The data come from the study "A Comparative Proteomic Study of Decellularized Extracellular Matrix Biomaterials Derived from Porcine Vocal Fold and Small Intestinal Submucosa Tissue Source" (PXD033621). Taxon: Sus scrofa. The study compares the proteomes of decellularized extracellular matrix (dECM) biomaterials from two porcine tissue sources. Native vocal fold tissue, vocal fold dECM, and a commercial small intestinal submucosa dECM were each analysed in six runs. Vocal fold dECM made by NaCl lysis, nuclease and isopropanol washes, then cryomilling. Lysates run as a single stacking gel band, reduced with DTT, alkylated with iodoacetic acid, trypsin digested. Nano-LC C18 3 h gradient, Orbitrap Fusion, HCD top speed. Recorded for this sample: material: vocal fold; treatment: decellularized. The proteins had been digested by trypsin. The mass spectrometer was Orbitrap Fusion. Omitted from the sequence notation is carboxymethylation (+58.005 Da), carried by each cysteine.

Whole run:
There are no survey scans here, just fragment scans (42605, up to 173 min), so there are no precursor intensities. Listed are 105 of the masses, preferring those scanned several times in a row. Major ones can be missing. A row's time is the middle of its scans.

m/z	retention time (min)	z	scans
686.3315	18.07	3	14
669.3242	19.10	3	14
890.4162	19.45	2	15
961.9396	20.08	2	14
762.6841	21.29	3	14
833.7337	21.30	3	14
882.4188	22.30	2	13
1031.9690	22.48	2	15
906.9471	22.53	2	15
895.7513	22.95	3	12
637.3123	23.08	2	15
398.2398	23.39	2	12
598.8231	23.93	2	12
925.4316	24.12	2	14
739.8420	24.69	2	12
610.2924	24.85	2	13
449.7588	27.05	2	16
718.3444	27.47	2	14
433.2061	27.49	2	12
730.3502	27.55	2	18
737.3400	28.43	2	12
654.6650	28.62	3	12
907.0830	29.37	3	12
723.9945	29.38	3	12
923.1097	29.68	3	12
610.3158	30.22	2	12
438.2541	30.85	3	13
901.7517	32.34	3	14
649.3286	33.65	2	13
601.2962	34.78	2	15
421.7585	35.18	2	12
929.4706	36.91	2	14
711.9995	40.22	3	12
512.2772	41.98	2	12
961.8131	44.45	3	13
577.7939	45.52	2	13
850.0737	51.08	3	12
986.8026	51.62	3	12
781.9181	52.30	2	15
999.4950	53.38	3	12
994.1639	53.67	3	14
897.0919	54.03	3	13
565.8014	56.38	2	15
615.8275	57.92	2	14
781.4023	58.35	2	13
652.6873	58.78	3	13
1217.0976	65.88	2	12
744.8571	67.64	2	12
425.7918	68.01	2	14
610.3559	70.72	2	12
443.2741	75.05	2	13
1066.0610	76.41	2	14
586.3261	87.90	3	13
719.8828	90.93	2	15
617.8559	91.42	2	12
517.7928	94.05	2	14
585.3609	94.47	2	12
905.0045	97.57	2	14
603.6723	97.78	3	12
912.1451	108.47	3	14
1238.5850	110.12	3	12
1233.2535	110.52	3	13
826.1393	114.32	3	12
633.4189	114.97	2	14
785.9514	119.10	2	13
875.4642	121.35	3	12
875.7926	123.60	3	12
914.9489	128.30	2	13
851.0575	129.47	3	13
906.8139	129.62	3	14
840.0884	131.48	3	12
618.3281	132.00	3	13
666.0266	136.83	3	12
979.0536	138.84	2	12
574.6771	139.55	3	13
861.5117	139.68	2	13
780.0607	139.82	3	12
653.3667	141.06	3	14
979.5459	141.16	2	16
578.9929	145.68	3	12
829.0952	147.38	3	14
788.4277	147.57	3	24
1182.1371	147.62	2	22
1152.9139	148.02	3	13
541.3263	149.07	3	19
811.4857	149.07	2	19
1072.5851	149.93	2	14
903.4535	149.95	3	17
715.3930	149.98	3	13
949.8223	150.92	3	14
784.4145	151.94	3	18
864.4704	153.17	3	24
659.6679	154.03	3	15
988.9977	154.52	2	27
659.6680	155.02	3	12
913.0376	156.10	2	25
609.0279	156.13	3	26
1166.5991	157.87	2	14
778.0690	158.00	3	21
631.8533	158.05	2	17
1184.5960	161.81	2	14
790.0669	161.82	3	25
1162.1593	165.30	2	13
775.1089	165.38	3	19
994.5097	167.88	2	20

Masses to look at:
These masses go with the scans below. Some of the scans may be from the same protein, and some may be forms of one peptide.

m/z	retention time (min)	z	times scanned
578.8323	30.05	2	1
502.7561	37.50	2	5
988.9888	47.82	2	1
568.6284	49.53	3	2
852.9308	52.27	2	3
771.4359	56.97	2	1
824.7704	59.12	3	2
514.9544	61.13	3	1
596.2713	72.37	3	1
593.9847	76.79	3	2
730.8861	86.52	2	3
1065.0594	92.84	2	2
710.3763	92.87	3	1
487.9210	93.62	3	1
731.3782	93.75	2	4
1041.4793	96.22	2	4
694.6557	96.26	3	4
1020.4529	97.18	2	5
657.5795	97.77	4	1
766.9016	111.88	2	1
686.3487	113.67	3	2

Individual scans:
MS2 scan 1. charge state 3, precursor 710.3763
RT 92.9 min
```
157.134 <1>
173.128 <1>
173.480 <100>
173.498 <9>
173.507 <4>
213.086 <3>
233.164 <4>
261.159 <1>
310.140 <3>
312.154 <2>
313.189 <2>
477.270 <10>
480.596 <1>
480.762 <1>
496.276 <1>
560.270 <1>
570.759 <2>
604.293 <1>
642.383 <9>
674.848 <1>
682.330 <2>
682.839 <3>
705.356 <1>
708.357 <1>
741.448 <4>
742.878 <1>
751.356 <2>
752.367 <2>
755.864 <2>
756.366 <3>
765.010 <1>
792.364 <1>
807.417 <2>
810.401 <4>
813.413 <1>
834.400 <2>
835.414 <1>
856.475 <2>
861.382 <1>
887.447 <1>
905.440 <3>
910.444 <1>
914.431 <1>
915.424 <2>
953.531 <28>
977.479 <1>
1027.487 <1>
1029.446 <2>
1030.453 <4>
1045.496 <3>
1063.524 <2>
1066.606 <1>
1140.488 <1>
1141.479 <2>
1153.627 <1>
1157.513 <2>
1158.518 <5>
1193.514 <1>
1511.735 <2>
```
Identified fragments: a(2) 157.13; int(PDV) 312.15; b(3) 313.19; y(9)^2+ 477.27; int(PADLV) 496.28; b(5)-NH3 560.27; y(6) 642.38; b(6) 705.36; y(7) 741.45; b(7) 834.40; y(8) 856.48; b(8) 905.44; y(9) 953.53; b(10)-H2O 1045.50; b(10) 1063.52; y(10) 1066.61; y(11) 1153.63
Putative peptide: AIQTYQEAASLPDVPADLVK
Match confidence: 99%
Source protein: Aspartyl/asparaginyl beta-hydroxylase (ASPH, A0A8D0RSK1)

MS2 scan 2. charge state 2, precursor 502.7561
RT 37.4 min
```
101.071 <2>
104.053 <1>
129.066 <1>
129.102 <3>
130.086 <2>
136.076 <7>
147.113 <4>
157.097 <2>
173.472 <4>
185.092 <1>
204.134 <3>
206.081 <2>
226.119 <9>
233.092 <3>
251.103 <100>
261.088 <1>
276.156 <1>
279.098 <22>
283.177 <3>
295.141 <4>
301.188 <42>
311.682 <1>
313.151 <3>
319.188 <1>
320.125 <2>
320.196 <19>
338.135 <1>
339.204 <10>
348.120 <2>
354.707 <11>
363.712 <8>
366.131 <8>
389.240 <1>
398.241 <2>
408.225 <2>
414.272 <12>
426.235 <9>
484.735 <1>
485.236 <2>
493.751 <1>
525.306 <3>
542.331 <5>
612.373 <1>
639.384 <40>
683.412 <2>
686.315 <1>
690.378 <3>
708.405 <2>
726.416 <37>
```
Identified fragments: imm(Q) 101.07; y(1)-H2O 129.10; y(1)-NH3 130.09; imm(Y) 136.08; y(1) 147.11; int(SP-CO) 157.10; int(SP) 185.09; y(2) 204.13; int(PQ) 226.12; a(2) 251.10; b(2)-H2O 261.09; b(2) 279.10; y(3)-H2O 283.18; int(SPQ-H2O) 295.14; y(3) 301.19; y(6)-NH3^2+ 311.68; int(SPQ) 313.15; y(6)^2+ 320.20; a(3) 338.14; int(PQL) 339.20; b(3)-H2O 348.12; y(7)-H2O^2+ 354.71; y(7)^2+ 363.71; b(3) 366.13; y(4) 414.27; int(SPQL) 426.24; p-H2O^2+ 493.75; y(5)-NH3 525.31; y(5) 542.33; y(6) 639.38; b(6)-H2O 686.32; y(7)-H2O 708.41; y(7) 726.42
Putative peptide: DYSPQLPGK
Match confidence: 99%
Source protein: Olfactomedin 4 (A0A8D1XEM5)

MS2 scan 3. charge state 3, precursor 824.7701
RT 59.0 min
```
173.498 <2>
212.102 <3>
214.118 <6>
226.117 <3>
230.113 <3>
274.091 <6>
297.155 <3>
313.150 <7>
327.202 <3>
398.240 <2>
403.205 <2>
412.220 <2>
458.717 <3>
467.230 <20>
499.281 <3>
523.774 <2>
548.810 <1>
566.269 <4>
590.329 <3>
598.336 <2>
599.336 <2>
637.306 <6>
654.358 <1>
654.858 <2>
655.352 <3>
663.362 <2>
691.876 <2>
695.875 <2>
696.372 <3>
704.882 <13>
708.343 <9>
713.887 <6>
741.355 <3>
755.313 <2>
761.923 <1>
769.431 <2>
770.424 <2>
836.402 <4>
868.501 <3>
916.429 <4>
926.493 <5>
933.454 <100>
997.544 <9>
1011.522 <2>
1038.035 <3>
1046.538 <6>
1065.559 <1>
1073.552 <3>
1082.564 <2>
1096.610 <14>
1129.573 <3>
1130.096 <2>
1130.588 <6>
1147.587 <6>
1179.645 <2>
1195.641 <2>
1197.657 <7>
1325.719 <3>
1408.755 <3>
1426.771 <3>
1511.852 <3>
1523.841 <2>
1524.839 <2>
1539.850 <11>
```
Identified fragments: int(TQ-H2O) 212.10; b(2) 214.12; int(PQ) 226.12; int(TQ) 230.11; int(PQA) 297.16; b(3) 327.20; b(4) 398.24; y(3) 403.21; y(8)-NH3^2+ 458.72; y(8)^2+ 467.23; y(9)^2+ 523.77; b(10)^2+ 548.81; y(4) 566.27; b(11)-H2O^2+ 590.33; b(11)^2+ 599.34; y(5) 637.31; b(12)-H2O^2+ 654.36; b(12)-H2O^2+ M+1 654.86; b(12)^2+ 663.36; b(13)-H2O^2+ 704.88; y(6) 708.34; b(13)^2+ 713.89; b(14)-NH3^2+ 761.92; b(7) 769.43; b(14)^2+ 770.42; y(7) 836.40; b(8) 868.50; y(8)-NH3 916.43; y(8) 933.45; b(9) 997.54; y(18)^2+ 1038.04; y(9) 1046.54; y(19)^2+ 1073.55; b(10) 1096.61; y(10)-H2O 1129.57; y(20)^2+ 1130.10; y(10) 1147.59; b(11)-H2O 1179.65; b(11) 1197.66; b(12) 1325.72; b(13)-H2O 1408.76; b(13) 1426.77; a(14) 1511.85; b(14) 1539.85
Putative peptide: VNLATNRVEVTQTLPQAAYNNR
Match confidence: 99%
Source protein: Olfactomedin 4 (A0A8D1XEM5)

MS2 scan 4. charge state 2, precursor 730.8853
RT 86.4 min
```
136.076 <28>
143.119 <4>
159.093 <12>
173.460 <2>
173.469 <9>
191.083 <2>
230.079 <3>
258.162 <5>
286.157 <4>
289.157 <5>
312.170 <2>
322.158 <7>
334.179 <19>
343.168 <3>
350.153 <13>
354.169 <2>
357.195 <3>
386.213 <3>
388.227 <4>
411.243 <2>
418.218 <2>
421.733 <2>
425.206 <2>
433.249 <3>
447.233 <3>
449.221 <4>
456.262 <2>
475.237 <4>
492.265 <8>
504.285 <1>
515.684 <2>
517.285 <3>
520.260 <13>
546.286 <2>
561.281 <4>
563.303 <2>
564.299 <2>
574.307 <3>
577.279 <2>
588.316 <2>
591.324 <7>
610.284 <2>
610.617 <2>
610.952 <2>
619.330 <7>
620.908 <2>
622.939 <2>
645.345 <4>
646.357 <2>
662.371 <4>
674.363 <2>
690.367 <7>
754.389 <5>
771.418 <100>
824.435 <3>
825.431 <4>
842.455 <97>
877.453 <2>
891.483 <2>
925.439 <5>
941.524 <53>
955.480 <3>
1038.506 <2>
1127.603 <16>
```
Identified fragments: imm(Y) 136.08; a(2) 143.12; imm(W) 159.09; int(WV-CO) 258.16; int(WV) 286.16; int(YW-CO) 322.16; b(3) 334.18; int(YW) 350.15; int(WVA) 357.20; y(7)^2+ 386.21; y(8)^2+ 421.73; y(4) 447.23; int(YWV) 449.22; a(4) 492.27; b(4) 520.26; y(5) 561.28; b(5) 619.33; a(6) 662.37; y(6) 674.36; b(6) 690.37; y(7)-NH3 754.39; y(7) 771.42; y(8)-NH3 825.43; y(8) 842.46; y(9) 941.52; y(10) 1127.60
Putative peptide: GLYWVAPLNTNGR
Match confidence: 99%
Source protein: Olfactomedin 4 (A0A8D1XEM5)

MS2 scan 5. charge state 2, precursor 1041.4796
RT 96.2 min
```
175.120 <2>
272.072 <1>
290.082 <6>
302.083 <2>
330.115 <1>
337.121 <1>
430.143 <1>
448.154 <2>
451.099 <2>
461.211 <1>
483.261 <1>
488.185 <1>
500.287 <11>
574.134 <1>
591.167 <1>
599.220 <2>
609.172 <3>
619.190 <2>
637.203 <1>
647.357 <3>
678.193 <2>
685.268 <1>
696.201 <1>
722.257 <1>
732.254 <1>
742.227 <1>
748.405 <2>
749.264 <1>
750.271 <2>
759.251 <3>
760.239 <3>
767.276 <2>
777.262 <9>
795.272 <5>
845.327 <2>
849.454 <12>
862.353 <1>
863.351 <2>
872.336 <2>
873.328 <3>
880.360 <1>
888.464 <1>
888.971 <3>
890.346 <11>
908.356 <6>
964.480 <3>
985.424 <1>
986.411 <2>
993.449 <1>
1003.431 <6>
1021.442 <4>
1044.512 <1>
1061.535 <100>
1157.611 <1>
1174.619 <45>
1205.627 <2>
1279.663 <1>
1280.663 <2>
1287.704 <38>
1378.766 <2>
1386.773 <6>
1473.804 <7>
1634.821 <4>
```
Identified fragments: y(1) 175.12; int(CQ) 290.08; b(3)-H2O 302.08; b(4)-H2O 430.14; b(4) 448.15; int(CQC) 451.10; int(CSVI) 461.21; y(4)-NH3 483.26; y(4) 500.29; b(5) 609.17; y(5) 647.36; b(6)-H2O 678.19; b(6) 696.20; y(6) 748.41; a(7) 767.28; b(7)-H2O 777.26; b(7) 795.27; y(7) 849.45; a(8) 880.36; b(8)-H2O 890.35; b(8) 908.36; y(8) 964.48; a(9) 993.45; b(9)-H2O 1003.43; b(9) 1021.44; y(9)-NH3 1044.51; y(9) 1061.54; y(10) 1174.62; y(11) 1287.70; y(12) 1386.77; y(13) 1473.80; y(14) 1634.82
Putative peptide: GTCQCSVILPDTTFPVER
Match confidence: 99%
Source protein: Olfactomedin 4 (A0A8D1XEM5)

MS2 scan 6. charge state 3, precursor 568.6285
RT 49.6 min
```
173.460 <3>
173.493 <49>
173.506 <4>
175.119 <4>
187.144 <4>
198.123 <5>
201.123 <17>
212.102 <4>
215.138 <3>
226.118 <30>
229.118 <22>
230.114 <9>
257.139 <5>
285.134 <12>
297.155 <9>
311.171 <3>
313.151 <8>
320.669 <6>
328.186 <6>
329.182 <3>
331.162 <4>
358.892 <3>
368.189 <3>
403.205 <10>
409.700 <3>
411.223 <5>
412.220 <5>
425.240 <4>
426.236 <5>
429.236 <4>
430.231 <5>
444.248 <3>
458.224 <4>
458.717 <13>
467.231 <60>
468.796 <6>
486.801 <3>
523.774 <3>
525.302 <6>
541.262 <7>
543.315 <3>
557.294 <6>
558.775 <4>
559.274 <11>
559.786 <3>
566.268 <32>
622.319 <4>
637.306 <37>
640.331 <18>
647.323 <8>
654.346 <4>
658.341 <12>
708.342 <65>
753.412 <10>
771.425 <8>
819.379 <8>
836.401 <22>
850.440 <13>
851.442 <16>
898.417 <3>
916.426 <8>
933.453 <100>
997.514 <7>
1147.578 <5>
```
Relative to scan 3, this peptide measures about 768.42 Da lighter. Shared peaks include that scan's y(4), y(5), y(6), y(7), y(8), y(8)^2+, y(9)^2+ and y(10). Moved by the same mass: scan 3's b(9) to 229.12 (b(2) here), b(10) to 328.19 (b(3) here), b(11) to 429.24 (b(4) here), b(12) to 557.29 (b(5) here), b(13) to 658.34 (b(6) here).
Identified fragments: y(1) 175.12; int(TL-CO) 187.14; int(PQ-CO) 198.12; a(2) 201.12; int(TQ-H2O) 212.10; int(TL) 215.14; int(PQ) 226.12; b(2) 229.12; int(TQ) 230.11; int(PQA) 297.16; int(VTQ-H2O) 311.17; int(TQT-H2O) 313.15; b(3) 328.19; int(VTQ) 329.18; int(TQT) 331.16; y(3) 403.21; b(4)-H2O 411.22; b(4) 429.24; int(VTQT) 430.23; int(TQTL) 444.25; int(EVTQ) 458.22; y(8)-NH3^2+ 458.72; y(8)^2+ 467.23; y(9)^2+ 523.77; b(5) 557.29; y(4) 566.27; y(5) 637.31; b(6)-H2O 640.33; b(6) 658.34; y(6) 708.34; b(7)-H2O 753.41; b(7) 771.43; y(7)-NH3 819.38; y(7) 836.40; y(8)-NH3 916.43; y(8) 933.45; y(10) 1147.58
Putative peptide: VEVTQTLPQAAYNNR
Match confidence: 99%
Source protein: Olfactomedin 4 (A0A8D1XEM5)

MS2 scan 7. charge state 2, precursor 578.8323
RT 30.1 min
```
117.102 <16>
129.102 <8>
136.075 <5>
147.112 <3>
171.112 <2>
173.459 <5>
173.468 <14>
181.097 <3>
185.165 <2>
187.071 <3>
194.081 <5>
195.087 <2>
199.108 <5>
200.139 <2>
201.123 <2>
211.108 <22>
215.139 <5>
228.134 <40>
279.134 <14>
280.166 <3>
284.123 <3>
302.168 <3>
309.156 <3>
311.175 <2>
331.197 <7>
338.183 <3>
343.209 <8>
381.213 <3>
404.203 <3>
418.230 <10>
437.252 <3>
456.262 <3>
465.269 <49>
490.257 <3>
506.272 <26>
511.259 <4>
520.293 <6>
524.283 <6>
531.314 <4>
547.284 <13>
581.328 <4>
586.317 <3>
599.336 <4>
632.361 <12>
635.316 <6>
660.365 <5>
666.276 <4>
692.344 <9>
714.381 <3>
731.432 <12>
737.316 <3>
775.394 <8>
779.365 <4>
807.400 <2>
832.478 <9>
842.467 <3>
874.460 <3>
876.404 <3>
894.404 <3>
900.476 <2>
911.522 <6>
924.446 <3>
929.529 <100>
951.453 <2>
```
Identified fragments: y(1)-H2O 129.10; y(1) 147.11; int(PT-CO) 171.11; int(PT-H2O) 181.10; int(PT) 199.11; a(2) 200.14; int(TV) 201.12; b(2)-NH3 211.11; int(TI) 215.14; b(2) 228.13; y(3) 331.20; y(4) 418.23; y(9)-H2O^2+ 456.26; y(9)^2+ 465.27; y(10)-H2O^2+ 520.29; y(5) 531.31; int(PTVTIS) 599.34; y(6) 632.36; y(7) 731.43; y(8) 832.48; y(9)-H2O 911.52; y(9) 929.53
Putative peptide: VQPTVTISPSK
Match confidence: 99%
Source protein: SLA class II histocompatibility antigen, DQ haplotype D beta chain (P15983)

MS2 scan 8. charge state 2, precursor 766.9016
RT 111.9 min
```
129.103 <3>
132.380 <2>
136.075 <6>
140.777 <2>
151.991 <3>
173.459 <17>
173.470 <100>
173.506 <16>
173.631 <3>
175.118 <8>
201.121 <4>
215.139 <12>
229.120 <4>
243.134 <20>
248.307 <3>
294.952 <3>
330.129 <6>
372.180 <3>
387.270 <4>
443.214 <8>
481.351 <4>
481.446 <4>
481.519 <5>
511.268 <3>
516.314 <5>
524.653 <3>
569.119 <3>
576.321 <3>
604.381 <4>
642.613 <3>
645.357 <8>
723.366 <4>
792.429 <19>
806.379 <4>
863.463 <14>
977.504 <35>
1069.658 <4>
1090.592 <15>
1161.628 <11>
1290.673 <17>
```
Identified fragments: y(1) 175.12; a(2) 215.14; b(2) 243.13; int(EEA) 330.13; b(3) 372.18; y(3) 387.27; b(4) 443.21; y(4) 516.31; y(5) 645.36; b(7)-H2O 723.37; y(6) 792.43; y(7) 863.46; y(8) 977.50; y(9) 1090.59; y(10) 1161.63; y(11) 1290.67
Putative peptide: IEEALNAFEELVR
Match confidence: 99%
Source protein: Aspartyl/asparaginyl beta-hydroxylase (ASPH, A0A8D0RSK1)

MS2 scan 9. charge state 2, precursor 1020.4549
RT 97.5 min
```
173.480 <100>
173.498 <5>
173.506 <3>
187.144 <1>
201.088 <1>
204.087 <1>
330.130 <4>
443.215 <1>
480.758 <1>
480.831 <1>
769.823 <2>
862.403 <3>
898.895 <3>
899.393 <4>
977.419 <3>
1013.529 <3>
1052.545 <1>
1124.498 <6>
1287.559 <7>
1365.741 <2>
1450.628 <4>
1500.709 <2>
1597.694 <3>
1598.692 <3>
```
Identified fragments: b(2) 201.09; b(3) 330.13; b(4) 443.22; y(8) 862.40; y(10) 1124.50; y(11) 1287.56; y(12) 1450.63; y(13) 1597.69; y(13) M+1 1598.69
Putative peptide: AEEIFYYFDTNTGQEGR
Match confidence: 99%
Source protein: Olfactomedin 4 (A0A8D1XEM5)

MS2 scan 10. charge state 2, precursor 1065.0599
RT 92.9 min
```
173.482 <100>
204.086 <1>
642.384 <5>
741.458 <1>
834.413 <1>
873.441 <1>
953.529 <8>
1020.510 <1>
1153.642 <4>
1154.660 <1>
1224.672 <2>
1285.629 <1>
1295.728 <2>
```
The same neutral mass as scan 1, in a different charge state and at about the same time. The peaks in common include that scan's b(7), y(6), y(7), y(9) and y(11).
Identified fragments: y(6) 642.38; y(7) 741.46; b(7) 834.41; y(9) 953.53; y(11) 1153.64; y(12) 1224.67; y(13) 1295.73
Putative peptide: AIQTYQEAASLPDVPADLVK
Match confidence: 90%
Source protein: Aspartyl/asparaginyl beta-hydroxylase (ASPH, A0A8D0RSK1)

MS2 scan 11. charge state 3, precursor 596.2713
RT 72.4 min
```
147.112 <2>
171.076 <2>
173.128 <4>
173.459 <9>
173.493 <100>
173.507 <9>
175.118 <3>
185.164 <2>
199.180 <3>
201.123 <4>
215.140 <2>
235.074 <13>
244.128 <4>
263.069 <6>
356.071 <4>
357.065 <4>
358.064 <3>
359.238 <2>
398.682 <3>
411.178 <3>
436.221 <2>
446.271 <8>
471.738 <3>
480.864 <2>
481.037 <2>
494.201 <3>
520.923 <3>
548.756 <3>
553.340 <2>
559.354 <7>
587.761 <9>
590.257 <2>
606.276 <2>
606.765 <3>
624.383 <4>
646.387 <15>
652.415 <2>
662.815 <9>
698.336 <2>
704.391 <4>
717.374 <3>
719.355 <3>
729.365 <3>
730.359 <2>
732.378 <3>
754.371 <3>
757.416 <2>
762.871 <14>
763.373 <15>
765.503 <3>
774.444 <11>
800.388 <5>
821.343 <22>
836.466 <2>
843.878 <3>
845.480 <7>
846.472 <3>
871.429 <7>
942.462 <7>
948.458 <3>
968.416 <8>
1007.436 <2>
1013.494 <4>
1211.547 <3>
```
Identified fragments: y(1) 175.12; a(2) 235.07; b(2) 263.07; y(7)^2+ 411.18; y(4) 494.20; y(9)^2+ 548.76; p-H2O^3+ 590.26; y(10)^2+ 606.28; y(11)^2+ 662.82; y(12)^2+ 719.36; y(13)-NH3^2+ 754.37; y(13)^2+ 762.87; y(13)^2+ M+1 763.37; y(7) 821.34; b(8)-H2O 948.46; y(8) 968.42; y(10) 1211.55
Putative peptide: TCSLLDKFPETTGCR
Match confidence: 99%
Source protein: Aspartyl/asparaginyl beta-hydroxylase (ASPH, A0A8D0RSK1)

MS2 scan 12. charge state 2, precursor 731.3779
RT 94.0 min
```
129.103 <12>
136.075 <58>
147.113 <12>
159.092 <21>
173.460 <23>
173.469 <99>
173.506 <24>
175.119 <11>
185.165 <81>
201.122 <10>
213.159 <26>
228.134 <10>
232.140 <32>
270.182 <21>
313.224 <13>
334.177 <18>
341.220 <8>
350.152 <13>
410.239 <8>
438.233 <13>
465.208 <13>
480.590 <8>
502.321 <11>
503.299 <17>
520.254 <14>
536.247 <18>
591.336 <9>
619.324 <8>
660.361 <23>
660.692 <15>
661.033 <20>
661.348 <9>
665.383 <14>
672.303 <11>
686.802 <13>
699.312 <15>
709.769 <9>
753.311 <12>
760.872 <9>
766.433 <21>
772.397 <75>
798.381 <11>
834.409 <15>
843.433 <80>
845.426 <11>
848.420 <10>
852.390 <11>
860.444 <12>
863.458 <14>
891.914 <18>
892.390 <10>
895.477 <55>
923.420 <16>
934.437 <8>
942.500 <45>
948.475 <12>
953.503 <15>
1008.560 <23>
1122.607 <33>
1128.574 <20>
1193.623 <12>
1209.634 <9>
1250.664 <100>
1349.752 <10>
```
Relative to scan 4, this peptide measures about 0.99 Da heavier. Shared peaks include that scan's b(3), b(4) and b(5). Moved by the same mass: scan 4's y(7) to 772.40, y(8) to 843.43, y(9) to 942.50, y(10) to 1128.57.
Identified fragments: imm(Y) 136.08; imm(W) 159.09; y(1) 175.12; y(2) 232.14; b(3) 334.18; b(4) 520.25; b(5) 619.32; y(7) 772.40; y(8) 843.43; y(9) 942.50; y(10) 1128.57
Putative peptide: GLYWVAPLNTN[+0.9840]GR
Match confidence: 85%
Lower-ranked matches: GLYWVAPLN[+0.9840]TNGR (10%)
Positional isomers that this scan does not fully resolve.
Source protein: Olfactomedin 4 (A0A8D1XEM5)

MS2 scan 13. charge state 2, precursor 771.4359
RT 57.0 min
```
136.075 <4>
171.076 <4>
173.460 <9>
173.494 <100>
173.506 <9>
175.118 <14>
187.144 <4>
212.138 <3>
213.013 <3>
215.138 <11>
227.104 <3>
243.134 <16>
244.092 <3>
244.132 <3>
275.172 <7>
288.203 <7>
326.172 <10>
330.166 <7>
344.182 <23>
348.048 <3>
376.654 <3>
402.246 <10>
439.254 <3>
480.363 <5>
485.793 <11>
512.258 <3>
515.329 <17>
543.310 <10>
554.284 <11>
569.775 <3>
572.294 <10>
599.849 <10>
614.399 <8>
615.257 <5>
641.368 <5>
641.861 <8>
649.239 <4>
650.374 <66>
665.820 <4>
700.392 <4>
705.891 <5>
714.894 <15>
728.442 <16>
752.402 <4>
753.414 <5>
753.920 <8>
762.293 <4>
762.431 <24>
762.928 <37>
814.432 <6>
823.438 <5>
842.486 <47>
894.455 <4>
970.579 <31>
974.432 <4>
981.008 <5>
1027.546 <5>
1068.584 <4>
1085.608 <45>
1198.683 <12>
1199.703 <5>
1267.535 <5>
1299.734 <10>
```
Identified fragments: y(1) 175.12; a(2) 215.14; b(2) 243.13; y(2) 288.20; b(3)-H2O 326.17; int(TLD) 330.17; b(3) 344.18; y(3) 402.25; b(4)-H2O 439.25; y(8)^2+ 485.79; y(4) 515.33; y(9)^2+ 543.31; b(5)-H2O 554.28; b(5) 572.29; y(10)^2+ 599.85; y(5) 614.40; y(11)-H2O^2+ 641.37; y(11)-NH3^2+ 641.86; y(11)^2+ 650.37; b(6) 700.39; y(12)-H2O^2+ 705.89; y(12)^2+ 714.89; y(6) 728.44; p-H2O^2+ 762.43; p-NH3^2+ 762.93; b(7) 814.43; y(7) 842.49; y(8) 970.58; b(9) 1027.55; y(9)-NH3 1068.58; y(9) 1085.61; y(10) 1198.68; y(11) 1299.73
Putative peptide: LETLDKNNVLNIR
Match confidence: 99%
Source protein: Olfactomedin 4 (A0A8D1XEM5)

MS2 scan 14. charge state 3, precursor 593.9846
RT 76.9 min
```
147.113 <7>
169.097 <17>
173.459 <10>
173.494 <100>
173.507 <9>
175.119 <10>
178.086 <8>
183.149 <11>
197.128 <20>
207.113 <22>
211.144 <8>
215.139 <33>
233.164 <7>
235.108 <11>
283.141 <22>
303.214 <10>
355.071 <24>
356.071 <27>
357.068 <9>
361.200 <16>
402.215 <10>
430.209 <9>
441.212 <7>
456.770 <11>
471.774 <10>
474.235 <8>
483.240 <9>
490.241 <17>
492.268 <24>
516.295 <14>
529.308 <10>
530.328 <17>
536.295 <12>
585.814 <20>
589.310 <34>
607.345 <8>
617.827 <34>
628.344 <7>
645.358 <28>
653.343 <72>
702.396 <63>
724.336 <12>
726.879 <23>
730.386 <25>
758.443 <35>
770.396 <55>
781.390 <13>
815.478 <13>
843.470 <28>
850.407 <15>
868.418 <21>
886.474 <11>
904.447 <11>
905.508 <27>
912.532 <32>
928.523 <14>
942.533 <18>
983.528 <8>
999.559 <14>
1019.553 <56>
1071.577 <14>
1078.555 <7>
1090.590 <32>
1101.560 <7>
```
Identified fragments: y(1) 175.12; y(2) 361.20; y(7)^2+ 456.77; b(9)-H2O^2+ 474.24; b(9)^2+ 483.24; y(3) 490.24; y(4) 589.31; y(5) 702.40; b(7) 781.39; y(6) 815.48; b(8)-H2O 850.41; b(8) 868.42; y(7) 912.53; y(8) 999.56; b(10) 1078.56
Putative peptide: VEHSSLQSPILVEWR
Match confidence: 99%
Source protein: SLA class II histocompatibility antigen, DQ haplotype D beta chain (P15983)

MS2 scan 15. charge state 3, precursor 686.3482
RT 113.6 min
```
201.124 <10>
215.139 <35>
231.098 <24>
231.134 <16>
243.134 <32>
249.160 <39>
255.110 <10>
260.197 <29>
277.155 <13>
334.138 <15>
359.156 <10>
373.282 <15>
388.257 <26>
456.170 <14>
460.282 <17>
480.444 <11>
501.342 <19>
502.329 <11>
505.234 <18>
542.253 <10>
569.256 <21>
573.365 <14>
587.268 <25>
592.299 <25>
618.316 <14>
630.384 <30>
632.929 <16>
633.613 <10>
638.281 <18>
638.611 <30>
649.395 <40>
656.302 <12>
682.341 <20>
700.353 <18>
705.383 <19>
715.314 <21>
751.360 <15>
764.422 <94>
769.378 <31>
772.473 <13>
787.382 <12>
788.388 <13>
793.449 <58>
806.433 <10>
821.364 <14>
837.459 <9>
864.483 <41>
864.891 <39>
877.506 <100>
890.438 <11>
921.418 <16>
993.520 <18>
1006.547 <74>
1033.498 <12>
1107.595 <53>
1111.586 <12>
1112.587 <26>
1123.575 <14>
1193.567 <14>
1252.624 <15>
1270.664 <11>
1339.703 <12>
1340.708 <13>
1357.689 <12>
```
Identified fragments: int(IS) 201.12; a(2) 215.14; int(TE) 231.10; b(2) 243.13; y(2) 260.20; y(3) 373.28; y(4) 502.33; int(ELDF) 505.23; b(5)-H2O 569.26; b(5) 587.27; y(5) 649.40; b(6)-H2O 682.34; b(6) 700.35; y(6) 764.42; b(7)-H2O 769.38; b(7) 787.38; y(7) 877.51; y(8) 1006.55; y(9) 1107.60; y(10) 1270.66; y(11) 1357.69
Putative peptide: IEQDTISYTELDFELIK
Match confidence: 99%
Source protein: Olfactomedin 4 (A0A8D1XEM5)

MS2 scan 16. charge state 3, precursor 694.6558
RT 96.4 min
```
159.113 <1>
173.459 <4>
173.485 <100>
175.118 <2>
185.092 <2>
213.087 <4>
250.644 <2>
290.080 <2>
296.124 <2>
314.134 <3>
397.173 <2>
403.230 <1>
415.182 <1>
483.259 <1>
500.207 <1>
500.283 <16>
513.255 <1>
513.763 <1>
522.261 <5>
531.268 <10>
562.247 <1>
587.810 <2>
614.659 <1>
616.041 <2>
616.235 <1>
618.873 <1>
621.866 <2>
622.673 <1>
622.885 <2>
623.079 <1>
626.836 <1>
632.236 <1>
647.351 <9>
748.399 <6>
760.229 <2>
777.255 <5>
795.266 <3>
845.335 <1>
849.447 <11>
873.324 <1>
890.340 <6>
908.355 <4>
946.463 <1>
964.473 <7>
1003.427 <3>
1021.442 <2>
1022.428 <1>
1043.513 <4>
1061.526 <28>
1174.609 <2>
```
Same neutral mass as scan 5, in a different charge state and at about the same time. Shared peaks include scan 5's y(1), y(4), y(5), y(6), y(7), y(8), y(9) and y(10).
Identified fragments: y(1) 175.12; int(PD-CO) 185.09; int(PD) 213.09; y(4)^2+ 250.64; int(CQ) 290.08; int(PDT-H2O) 296.12; int(PDT) 314.13; y(3) 403.23; int(PDTT) 415.18; y(4)-NH3 483.26; y(4) 500.28; y(9)-H2O^2+ 522.26; y(9)^2+ 531.27; int(PDTTF) 562.25; y(10)^2+ 587.81; y(5) 647.35; y(6) 748.40; b(7)-H2O 777.26; b(7) 795.27; y(7) 849.45; b(8)-H2O 890.34; b(8) 908.36; y(8)-H2O 946.46; y(8) 964.47; b(9)-H2O 1003.43; b(9) 1021.44; y(9)-H2O 1043.51; y(9) 1061.53; y(10) 1174.61
Putative peptide: GTCQCSVILPDTTFPVER
Match confidence: 99%
Source protein: Olfactomedin 4 (A0A8D1XEM5)

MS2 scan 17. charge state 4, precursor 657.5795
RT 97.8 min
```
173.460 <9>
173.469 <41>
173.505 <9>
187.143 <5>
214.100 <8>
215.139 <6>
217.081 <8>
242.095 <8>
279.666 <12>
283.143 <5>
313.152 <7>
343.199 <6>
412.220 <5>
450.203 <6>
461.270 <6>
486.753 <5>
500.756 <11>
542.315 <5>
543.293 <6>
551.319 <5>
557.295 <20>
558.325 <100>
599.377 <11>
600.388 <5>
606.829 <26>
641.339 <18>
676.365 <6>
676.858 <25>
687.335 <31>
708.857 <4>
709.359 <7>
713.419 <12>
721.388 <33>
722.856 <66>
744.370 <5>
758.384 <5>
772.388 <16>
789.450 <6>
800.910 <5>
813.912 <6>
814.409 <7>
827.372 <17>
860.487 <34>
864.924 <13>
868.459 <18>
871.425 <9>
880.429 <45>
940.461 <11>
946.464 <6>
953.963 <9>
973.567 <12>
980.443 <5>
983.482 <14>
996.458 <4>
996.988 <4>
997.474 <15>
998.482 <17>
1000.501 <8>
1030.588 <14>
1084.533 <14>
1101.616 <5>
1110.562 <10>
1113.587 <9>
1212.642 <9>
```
Identified fragments: int(TD) 217.08; y(5)^2+ 279.67; int(PSQ) 313.15; int(PSQV) 412.22; y(4) 461.27; b(9)^2+ 500.76; b(10)^2+ 557.30; y(5) 558.33; b(11)^2+ 606.83; b(12)^2+ 687.34; y(6) 721.39; b(13)^2+ 722.86; b(14)^2+ 772.39; b(15)-H2O^2+ 813.91; y(14)^2+ 814.41; y(7) 868.46; b(16)-H2O^2+ 871.43; b(16)^2+ 880.43; b(17)^2+ 953.96; y(8) 983.48; b(9) 1000.50; y(9) 1084.53; b(10) 1113.59; b(11) 1212.64
Putative peptide: AEALNHHNLLVCAVTDFYPSQVK
Match confidence: 99%
Source protein: SLA class II histocompatibility antigen, DQ haplotype D beta chain (P15983)

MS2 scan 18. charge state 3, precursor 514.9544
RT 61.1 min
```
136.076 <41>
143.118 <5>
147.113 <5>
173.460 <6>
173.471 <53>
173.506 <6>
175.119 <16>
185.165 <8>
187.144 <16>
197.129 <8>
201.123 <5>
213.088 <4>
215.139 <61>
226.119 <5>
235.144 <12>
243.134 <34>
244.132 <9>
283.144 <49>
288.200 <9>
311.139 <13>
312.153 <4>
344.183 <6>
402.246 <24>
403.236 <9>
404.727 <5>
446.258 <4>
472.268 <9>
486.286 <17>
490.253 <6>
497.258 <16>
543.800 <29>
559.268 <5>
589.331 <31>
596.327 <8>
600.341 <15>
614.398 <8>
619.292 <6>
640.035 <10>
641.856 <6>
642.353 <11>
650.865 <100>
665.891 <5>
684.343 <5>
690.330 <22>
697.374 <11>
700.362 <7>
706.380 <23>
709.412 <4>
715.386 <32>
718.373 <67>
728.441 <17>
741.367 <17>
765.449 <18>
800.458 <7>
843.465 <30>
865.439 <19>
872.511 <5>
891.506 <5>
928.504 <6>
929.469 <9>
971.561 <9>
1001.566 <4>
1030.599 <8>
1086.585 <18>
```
Against scan 13, the neutral mass is about 0.98 Da heavier. Shared peaks include scan 13's b(2), b(3), y(1), y(2), y(3), y(5) and y(6). Shifted by that mass, divided by the ion's charge: scan 13's y(7) to 843.47, y(8) to 971.56, y(8)^2+ to 486.29, y(9) to 1086.59, y(9)^2+ to 543.80.
Identified fragments: y(1) 175.12; a(2) 215.14; b(2) 243.13; y(2) 288.20; b(3) 344.18; y(3) 402.25; y(8)^2+ 486.29; y(9)^2+ 543.80; y(10)^2+ 600.34; y(5) 614.40; y(11)-H2O^2+ 641.86; y(11)-NH3^2+ 642.35; y(11)^2+ 650.87; y(12)-H2O^2+ 706.38; y(12)^2+ 715.39; y(6) 728.44; y(7) 843.47; y(8) 971.56; y(9) 1086.59
Putative peptide: LETLDKN[+0.9840]NVLNIR
Match confidence: 95%
Source protein: Olfactomedin 4 (A0A8D1XEM5)

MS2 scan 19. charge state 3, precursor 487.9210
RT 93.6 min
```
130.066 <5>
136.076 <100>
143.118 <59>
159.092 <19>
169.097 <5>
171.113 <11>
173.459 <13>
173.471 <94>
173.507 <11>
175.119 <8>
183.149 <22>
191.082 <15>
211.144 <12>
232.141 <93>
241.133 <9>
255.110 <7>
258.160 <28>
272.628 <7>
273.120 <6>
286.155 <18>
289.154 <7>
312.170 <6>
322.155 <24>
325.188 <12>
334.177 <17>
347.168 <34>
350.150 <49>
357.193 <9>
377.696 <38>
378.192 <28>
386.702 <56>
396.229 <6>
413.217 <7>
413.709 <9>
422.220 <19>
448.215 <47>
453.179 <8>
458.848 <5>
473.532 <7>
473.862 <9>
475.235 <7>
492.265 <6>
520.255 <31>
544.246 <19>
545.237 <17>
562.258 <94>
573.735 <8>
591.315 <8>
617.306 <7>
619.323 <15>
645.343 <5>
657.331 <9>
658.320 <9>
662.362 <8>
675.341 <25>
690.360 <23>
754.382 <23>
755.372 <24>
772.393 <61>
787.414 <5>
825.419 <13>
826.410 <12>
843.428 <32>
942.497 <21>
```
Same neutral mass as scan 12, at another charge and at about the same time. Shared peaks include that scan's b(3), b(4), b(5), y(1), y(2), y(7), y(8) and y(9).
Identified fragments: imm(Y) 136.08; a(2) 143.12; imm(W) 159.09; int(AP) 169.10; b(2) 171.11; y(1) 175.12; int(PL-CO) 183.15; int(PL) 211.14; y(2) 232.14; int(WV-CO) 258.16; y(5)-H2O^2+ 272.63; y(5)-NH3^2+ 273.12; int(WV) 286.16; int(YW-CO) 322.16; int(PLN) 325.19; b(3) 334.18; y(3) 347.17; int(YW) 350.15; int(WVA) 357.19; y(7)-H2O^2+ 377.70; y(7)-NH3^2+ 378.19; y(7)^2+ 386.70; y(8)-H2O^2+ 413.22; y(8)-NH3^2+ 413.71; y(8)^2+ 422.22; y(4) 448.22; b(4) 520.26; y(5)-H2O 544.25; y(5) 562.26; b(5) 619.32; y(6)-H2O 657.33; y(6)-NH3 658.32; a(6) 662.36; y(6) 675.34; b(6) 690.36; y(7)-H2O 754.38; y(7)-NH3 755.37; y(7) 772.39; b(7) 787.41; y(8)-H2O 825.42; y(8)-NH3 826.41; y(8) 843.43; y(9) 942.50
Putative peptide: GLYWVAPLNTN[+0.9840]GR
Match confidence: 99%
Source protein: Olfactomedin 4 (A0A8D1XEM5)

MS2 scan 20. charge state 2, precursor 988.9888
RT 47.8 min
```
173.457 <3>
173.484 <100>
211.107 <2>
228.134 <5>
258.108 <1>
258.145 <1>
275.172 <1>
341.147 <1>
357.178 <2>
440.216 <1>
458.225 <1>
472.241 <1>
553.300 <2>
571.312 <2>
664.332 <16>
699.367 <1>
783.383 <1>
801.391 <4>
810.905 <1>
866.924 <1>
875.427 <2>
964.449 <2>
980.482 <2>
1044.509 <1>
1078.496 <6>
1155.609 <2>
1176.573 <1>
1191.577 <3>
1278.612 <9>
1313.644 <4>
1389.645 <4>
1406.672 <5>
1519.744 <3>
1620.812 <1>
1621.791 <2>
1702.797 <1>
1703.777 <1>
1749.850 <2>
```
Identified fragments: b(2)-NH3 211.11; b(2) 228.13; int(QE) 258.11; y(2)-NH3 258.15; y(2) 275.17; b(3) 357.18; b(4)-H2O 440.22; b(4) 458.23; int(QETL) 472.24; b(5)-H2O 553.30; b(5) 571.31; y(5) 664.33; b(6) 699.37; y(6)-H2O 783.38; y(6) 801.39; y(13)^2+ 810.91; y(14)-NH3^2+ 866.92; y(14)^2+ 875.43; y(7) 964.45; p-NH3^2+ 980.48; y(8) 1078.50; y(9) 1191.58; y(10) 1278.61; b(11) 1313.64; y(11)-NH3 1389.65; y(11) 1406.67; y(12) 1519.74; y(13) 1620.81; b(14) 1702.80; y(14) 1749.85
Putative peptide: VQETLQSINYHPYEQK
Match confidence: 99%
Source protein: Olfactomedin 4 (A0A8D1XEM5)

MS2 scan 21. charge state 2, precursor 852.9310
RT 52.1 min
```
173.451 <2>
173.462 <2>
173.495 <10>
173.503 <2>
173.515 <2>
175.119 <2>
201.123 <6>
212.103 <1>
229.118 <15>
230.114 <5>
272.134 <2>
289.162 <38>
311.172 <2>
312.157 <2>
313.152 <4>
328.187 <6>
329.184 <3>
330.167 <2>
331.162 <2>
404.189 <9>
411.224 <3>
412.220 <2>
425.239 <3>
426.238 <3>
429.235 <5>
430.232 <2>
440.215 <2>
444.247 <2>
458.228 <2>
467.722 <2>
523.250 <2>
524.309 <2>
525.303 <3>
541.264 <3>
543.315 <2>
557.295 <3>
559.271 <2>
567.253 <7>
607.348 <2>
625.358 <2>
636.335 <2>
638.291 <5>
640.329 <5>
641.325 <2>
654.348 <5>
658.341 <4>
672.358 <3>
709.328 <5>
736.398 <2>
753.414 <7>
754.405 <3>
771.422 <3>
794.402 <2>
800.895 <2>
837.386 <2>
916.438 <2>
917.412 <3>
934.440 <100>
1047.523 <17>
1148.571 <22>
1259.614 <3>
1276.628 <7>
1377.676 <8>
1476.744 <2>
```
Against scan 6, this peptide measures about 0.98 Da heavier. The peaks in common include that scan's b(2), b(3), b(4), b(5), b(6), b(7) and y(1). Moved by the same mass: that scan's y(3) to 404.19, y(4) to 567.25, y(5) to 638.29, y(6) to 709.33, y(7) to 837.39.
Identified fragments: y(1) 175.12; a(2) 201.12; int(TQ-H2O) 212.10; b(2) 229.12; int(TQ) 230.11; y(2)-NH3 272.13; y(2) 289.16; int(VTQ-H2O) 311.17; int(EVT-H2O) 312.16; int(TQT-H2O) 313.15; b(3) 328.19; int(VTQ) 329.18; int(EVT) 330.17; int(TQT) 331.16; y(3) 404.19; b(4)-H2O 411.22; b(4) 429.24; int(VTQT) 430.23; int(TQTL) 444.25; int(EVTQ) 458.23; y(8)^2+ 467.72; b(5) 557.30; y(4) 567.25; y(5) 638.29; b(6)-H2O 640.33; b(6) 658.34; y(6) 709.33; b(7)-H2O 753.41; b(7)-NH3 754.41; b(7) 771.42; y(7) 837.39; y(8)-NH3 917.41; y(8) 934.44; y(9) 1047.52; y(10) 1148.57; y(11) 1276.63; y(12) 1377.68; y(13) 1476.74
Putative peptide: VEVTQTLPQAAYN[+0.9840]NR
Match confidence: 99%
Source protein: Olfactomedin 4 (A0A8D1XEM5)

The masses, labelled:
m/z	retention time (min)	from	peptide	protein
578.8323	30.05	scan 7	VQPTVTISPSK	SLA class II histocompatibility antigen, DQ haplotype D beta chain (P15983)
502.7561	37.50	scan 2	DYSPQLPGK	Olfactomedin 4 (A0A8D1XEM5)
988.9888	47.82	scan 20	VQETLQSINYHPYEQK	Olfactomedin 4 (A0A8D1XEM5)
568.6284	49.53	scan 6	VEVTQTLPQAAYNNR	Olfactomedin 4 (A0A8D1XEM5)
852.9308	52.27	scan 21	VEVTQTLPQAAYN[+0.9840]NR	Olfactomedin 4 (A0A8D1XEM5)
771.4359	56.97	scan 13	LETLDKNNVLNIR	Olfactomedin 4 (A0A8D1XEM5)
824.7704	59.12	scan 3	VNLATNRVEVTQTLPQAAYNNR	Olfactomedin 4 (A0A8D1XEM5)
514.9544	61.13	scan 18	LETLDKN[+0.9840]NVLNIR	Olfactomedin 4 (A0A8D1XEM5)
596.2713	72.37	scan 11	TCSLLDKFPETTGCR	ASPH
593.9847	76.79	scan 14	VEHSSLQSPILVEWR	SLA class II histocompatibility antigen, DQ haplotype D beta chain (P15983)
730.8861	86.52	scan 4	GLYWVAPLNTNGR	Olfactomedin 4 (A0A8D1XEM5)
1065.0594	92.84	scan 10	AIQTYQEAASLPDVPADLVK	ASPH
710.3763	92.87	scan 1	AIQTYQEAASLPDVPADLVK	ASPH
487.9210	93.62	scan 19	GLYWVAPLNTN[+0.9840]GR	Olfactomedin 4 (A0A8D1XEM5)
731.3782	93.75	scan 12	GLYWVAPLNTN[+0.9840]GR (site uncertain)	Olfactomedin 4 (A0A8D1XEM5)
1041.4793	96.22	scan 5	GTCQCSVILPDTTFPVER	Olfactomedin 4 (A0A8D1XEM5)
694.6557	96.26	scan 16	GTCQCSVILPDTTFPVER	Olfactomedin 4 (A0A8D1XEM5)
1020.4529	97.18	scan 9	AEEIFYYFDTNTGQEGR	Olfactomedin 4 (A0A8D1XEM5)
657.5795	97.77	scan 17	AEALNHHNLLVCAVTDFYPSQVK	SLA class II histocompatibility antigen, DQ haplotype D beta chain (P15983)
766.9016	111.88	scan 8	IEEALNAFEELVR	ASPH
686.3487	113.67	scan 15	IEQDTISYTELDFELIK	Olfactomedin 4 (A0A8D1XEM5)

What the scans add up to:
- Scans 1, 8, 10 and 11: 3 peptides of Aspartyl/asparaginyl beta-hydroxylase (ASPH, A0A8D0RSK1). These scans cover residues 331-343, 375-394 and 621-635 of its 732 residues.
- Scans 2, 3, 4, 5, 6, 9, 12, 13, 15, 16, 18, 19, 20 and 21: 9 peptides of Olfactomedin 4 (A0A8D1XEM5). These scans cover residues 62-79, 125-141, 182-194, 257-278, 331-352, 430-446 and 454-469 of its 488 residues.
- Scans 7, 14 and 17: 3 peptides of SLA class II histocompatibility antigen, DQ haplotype D beta chain (P15983). These scans cover residues 124-157 and 204-218 of its 258 residues.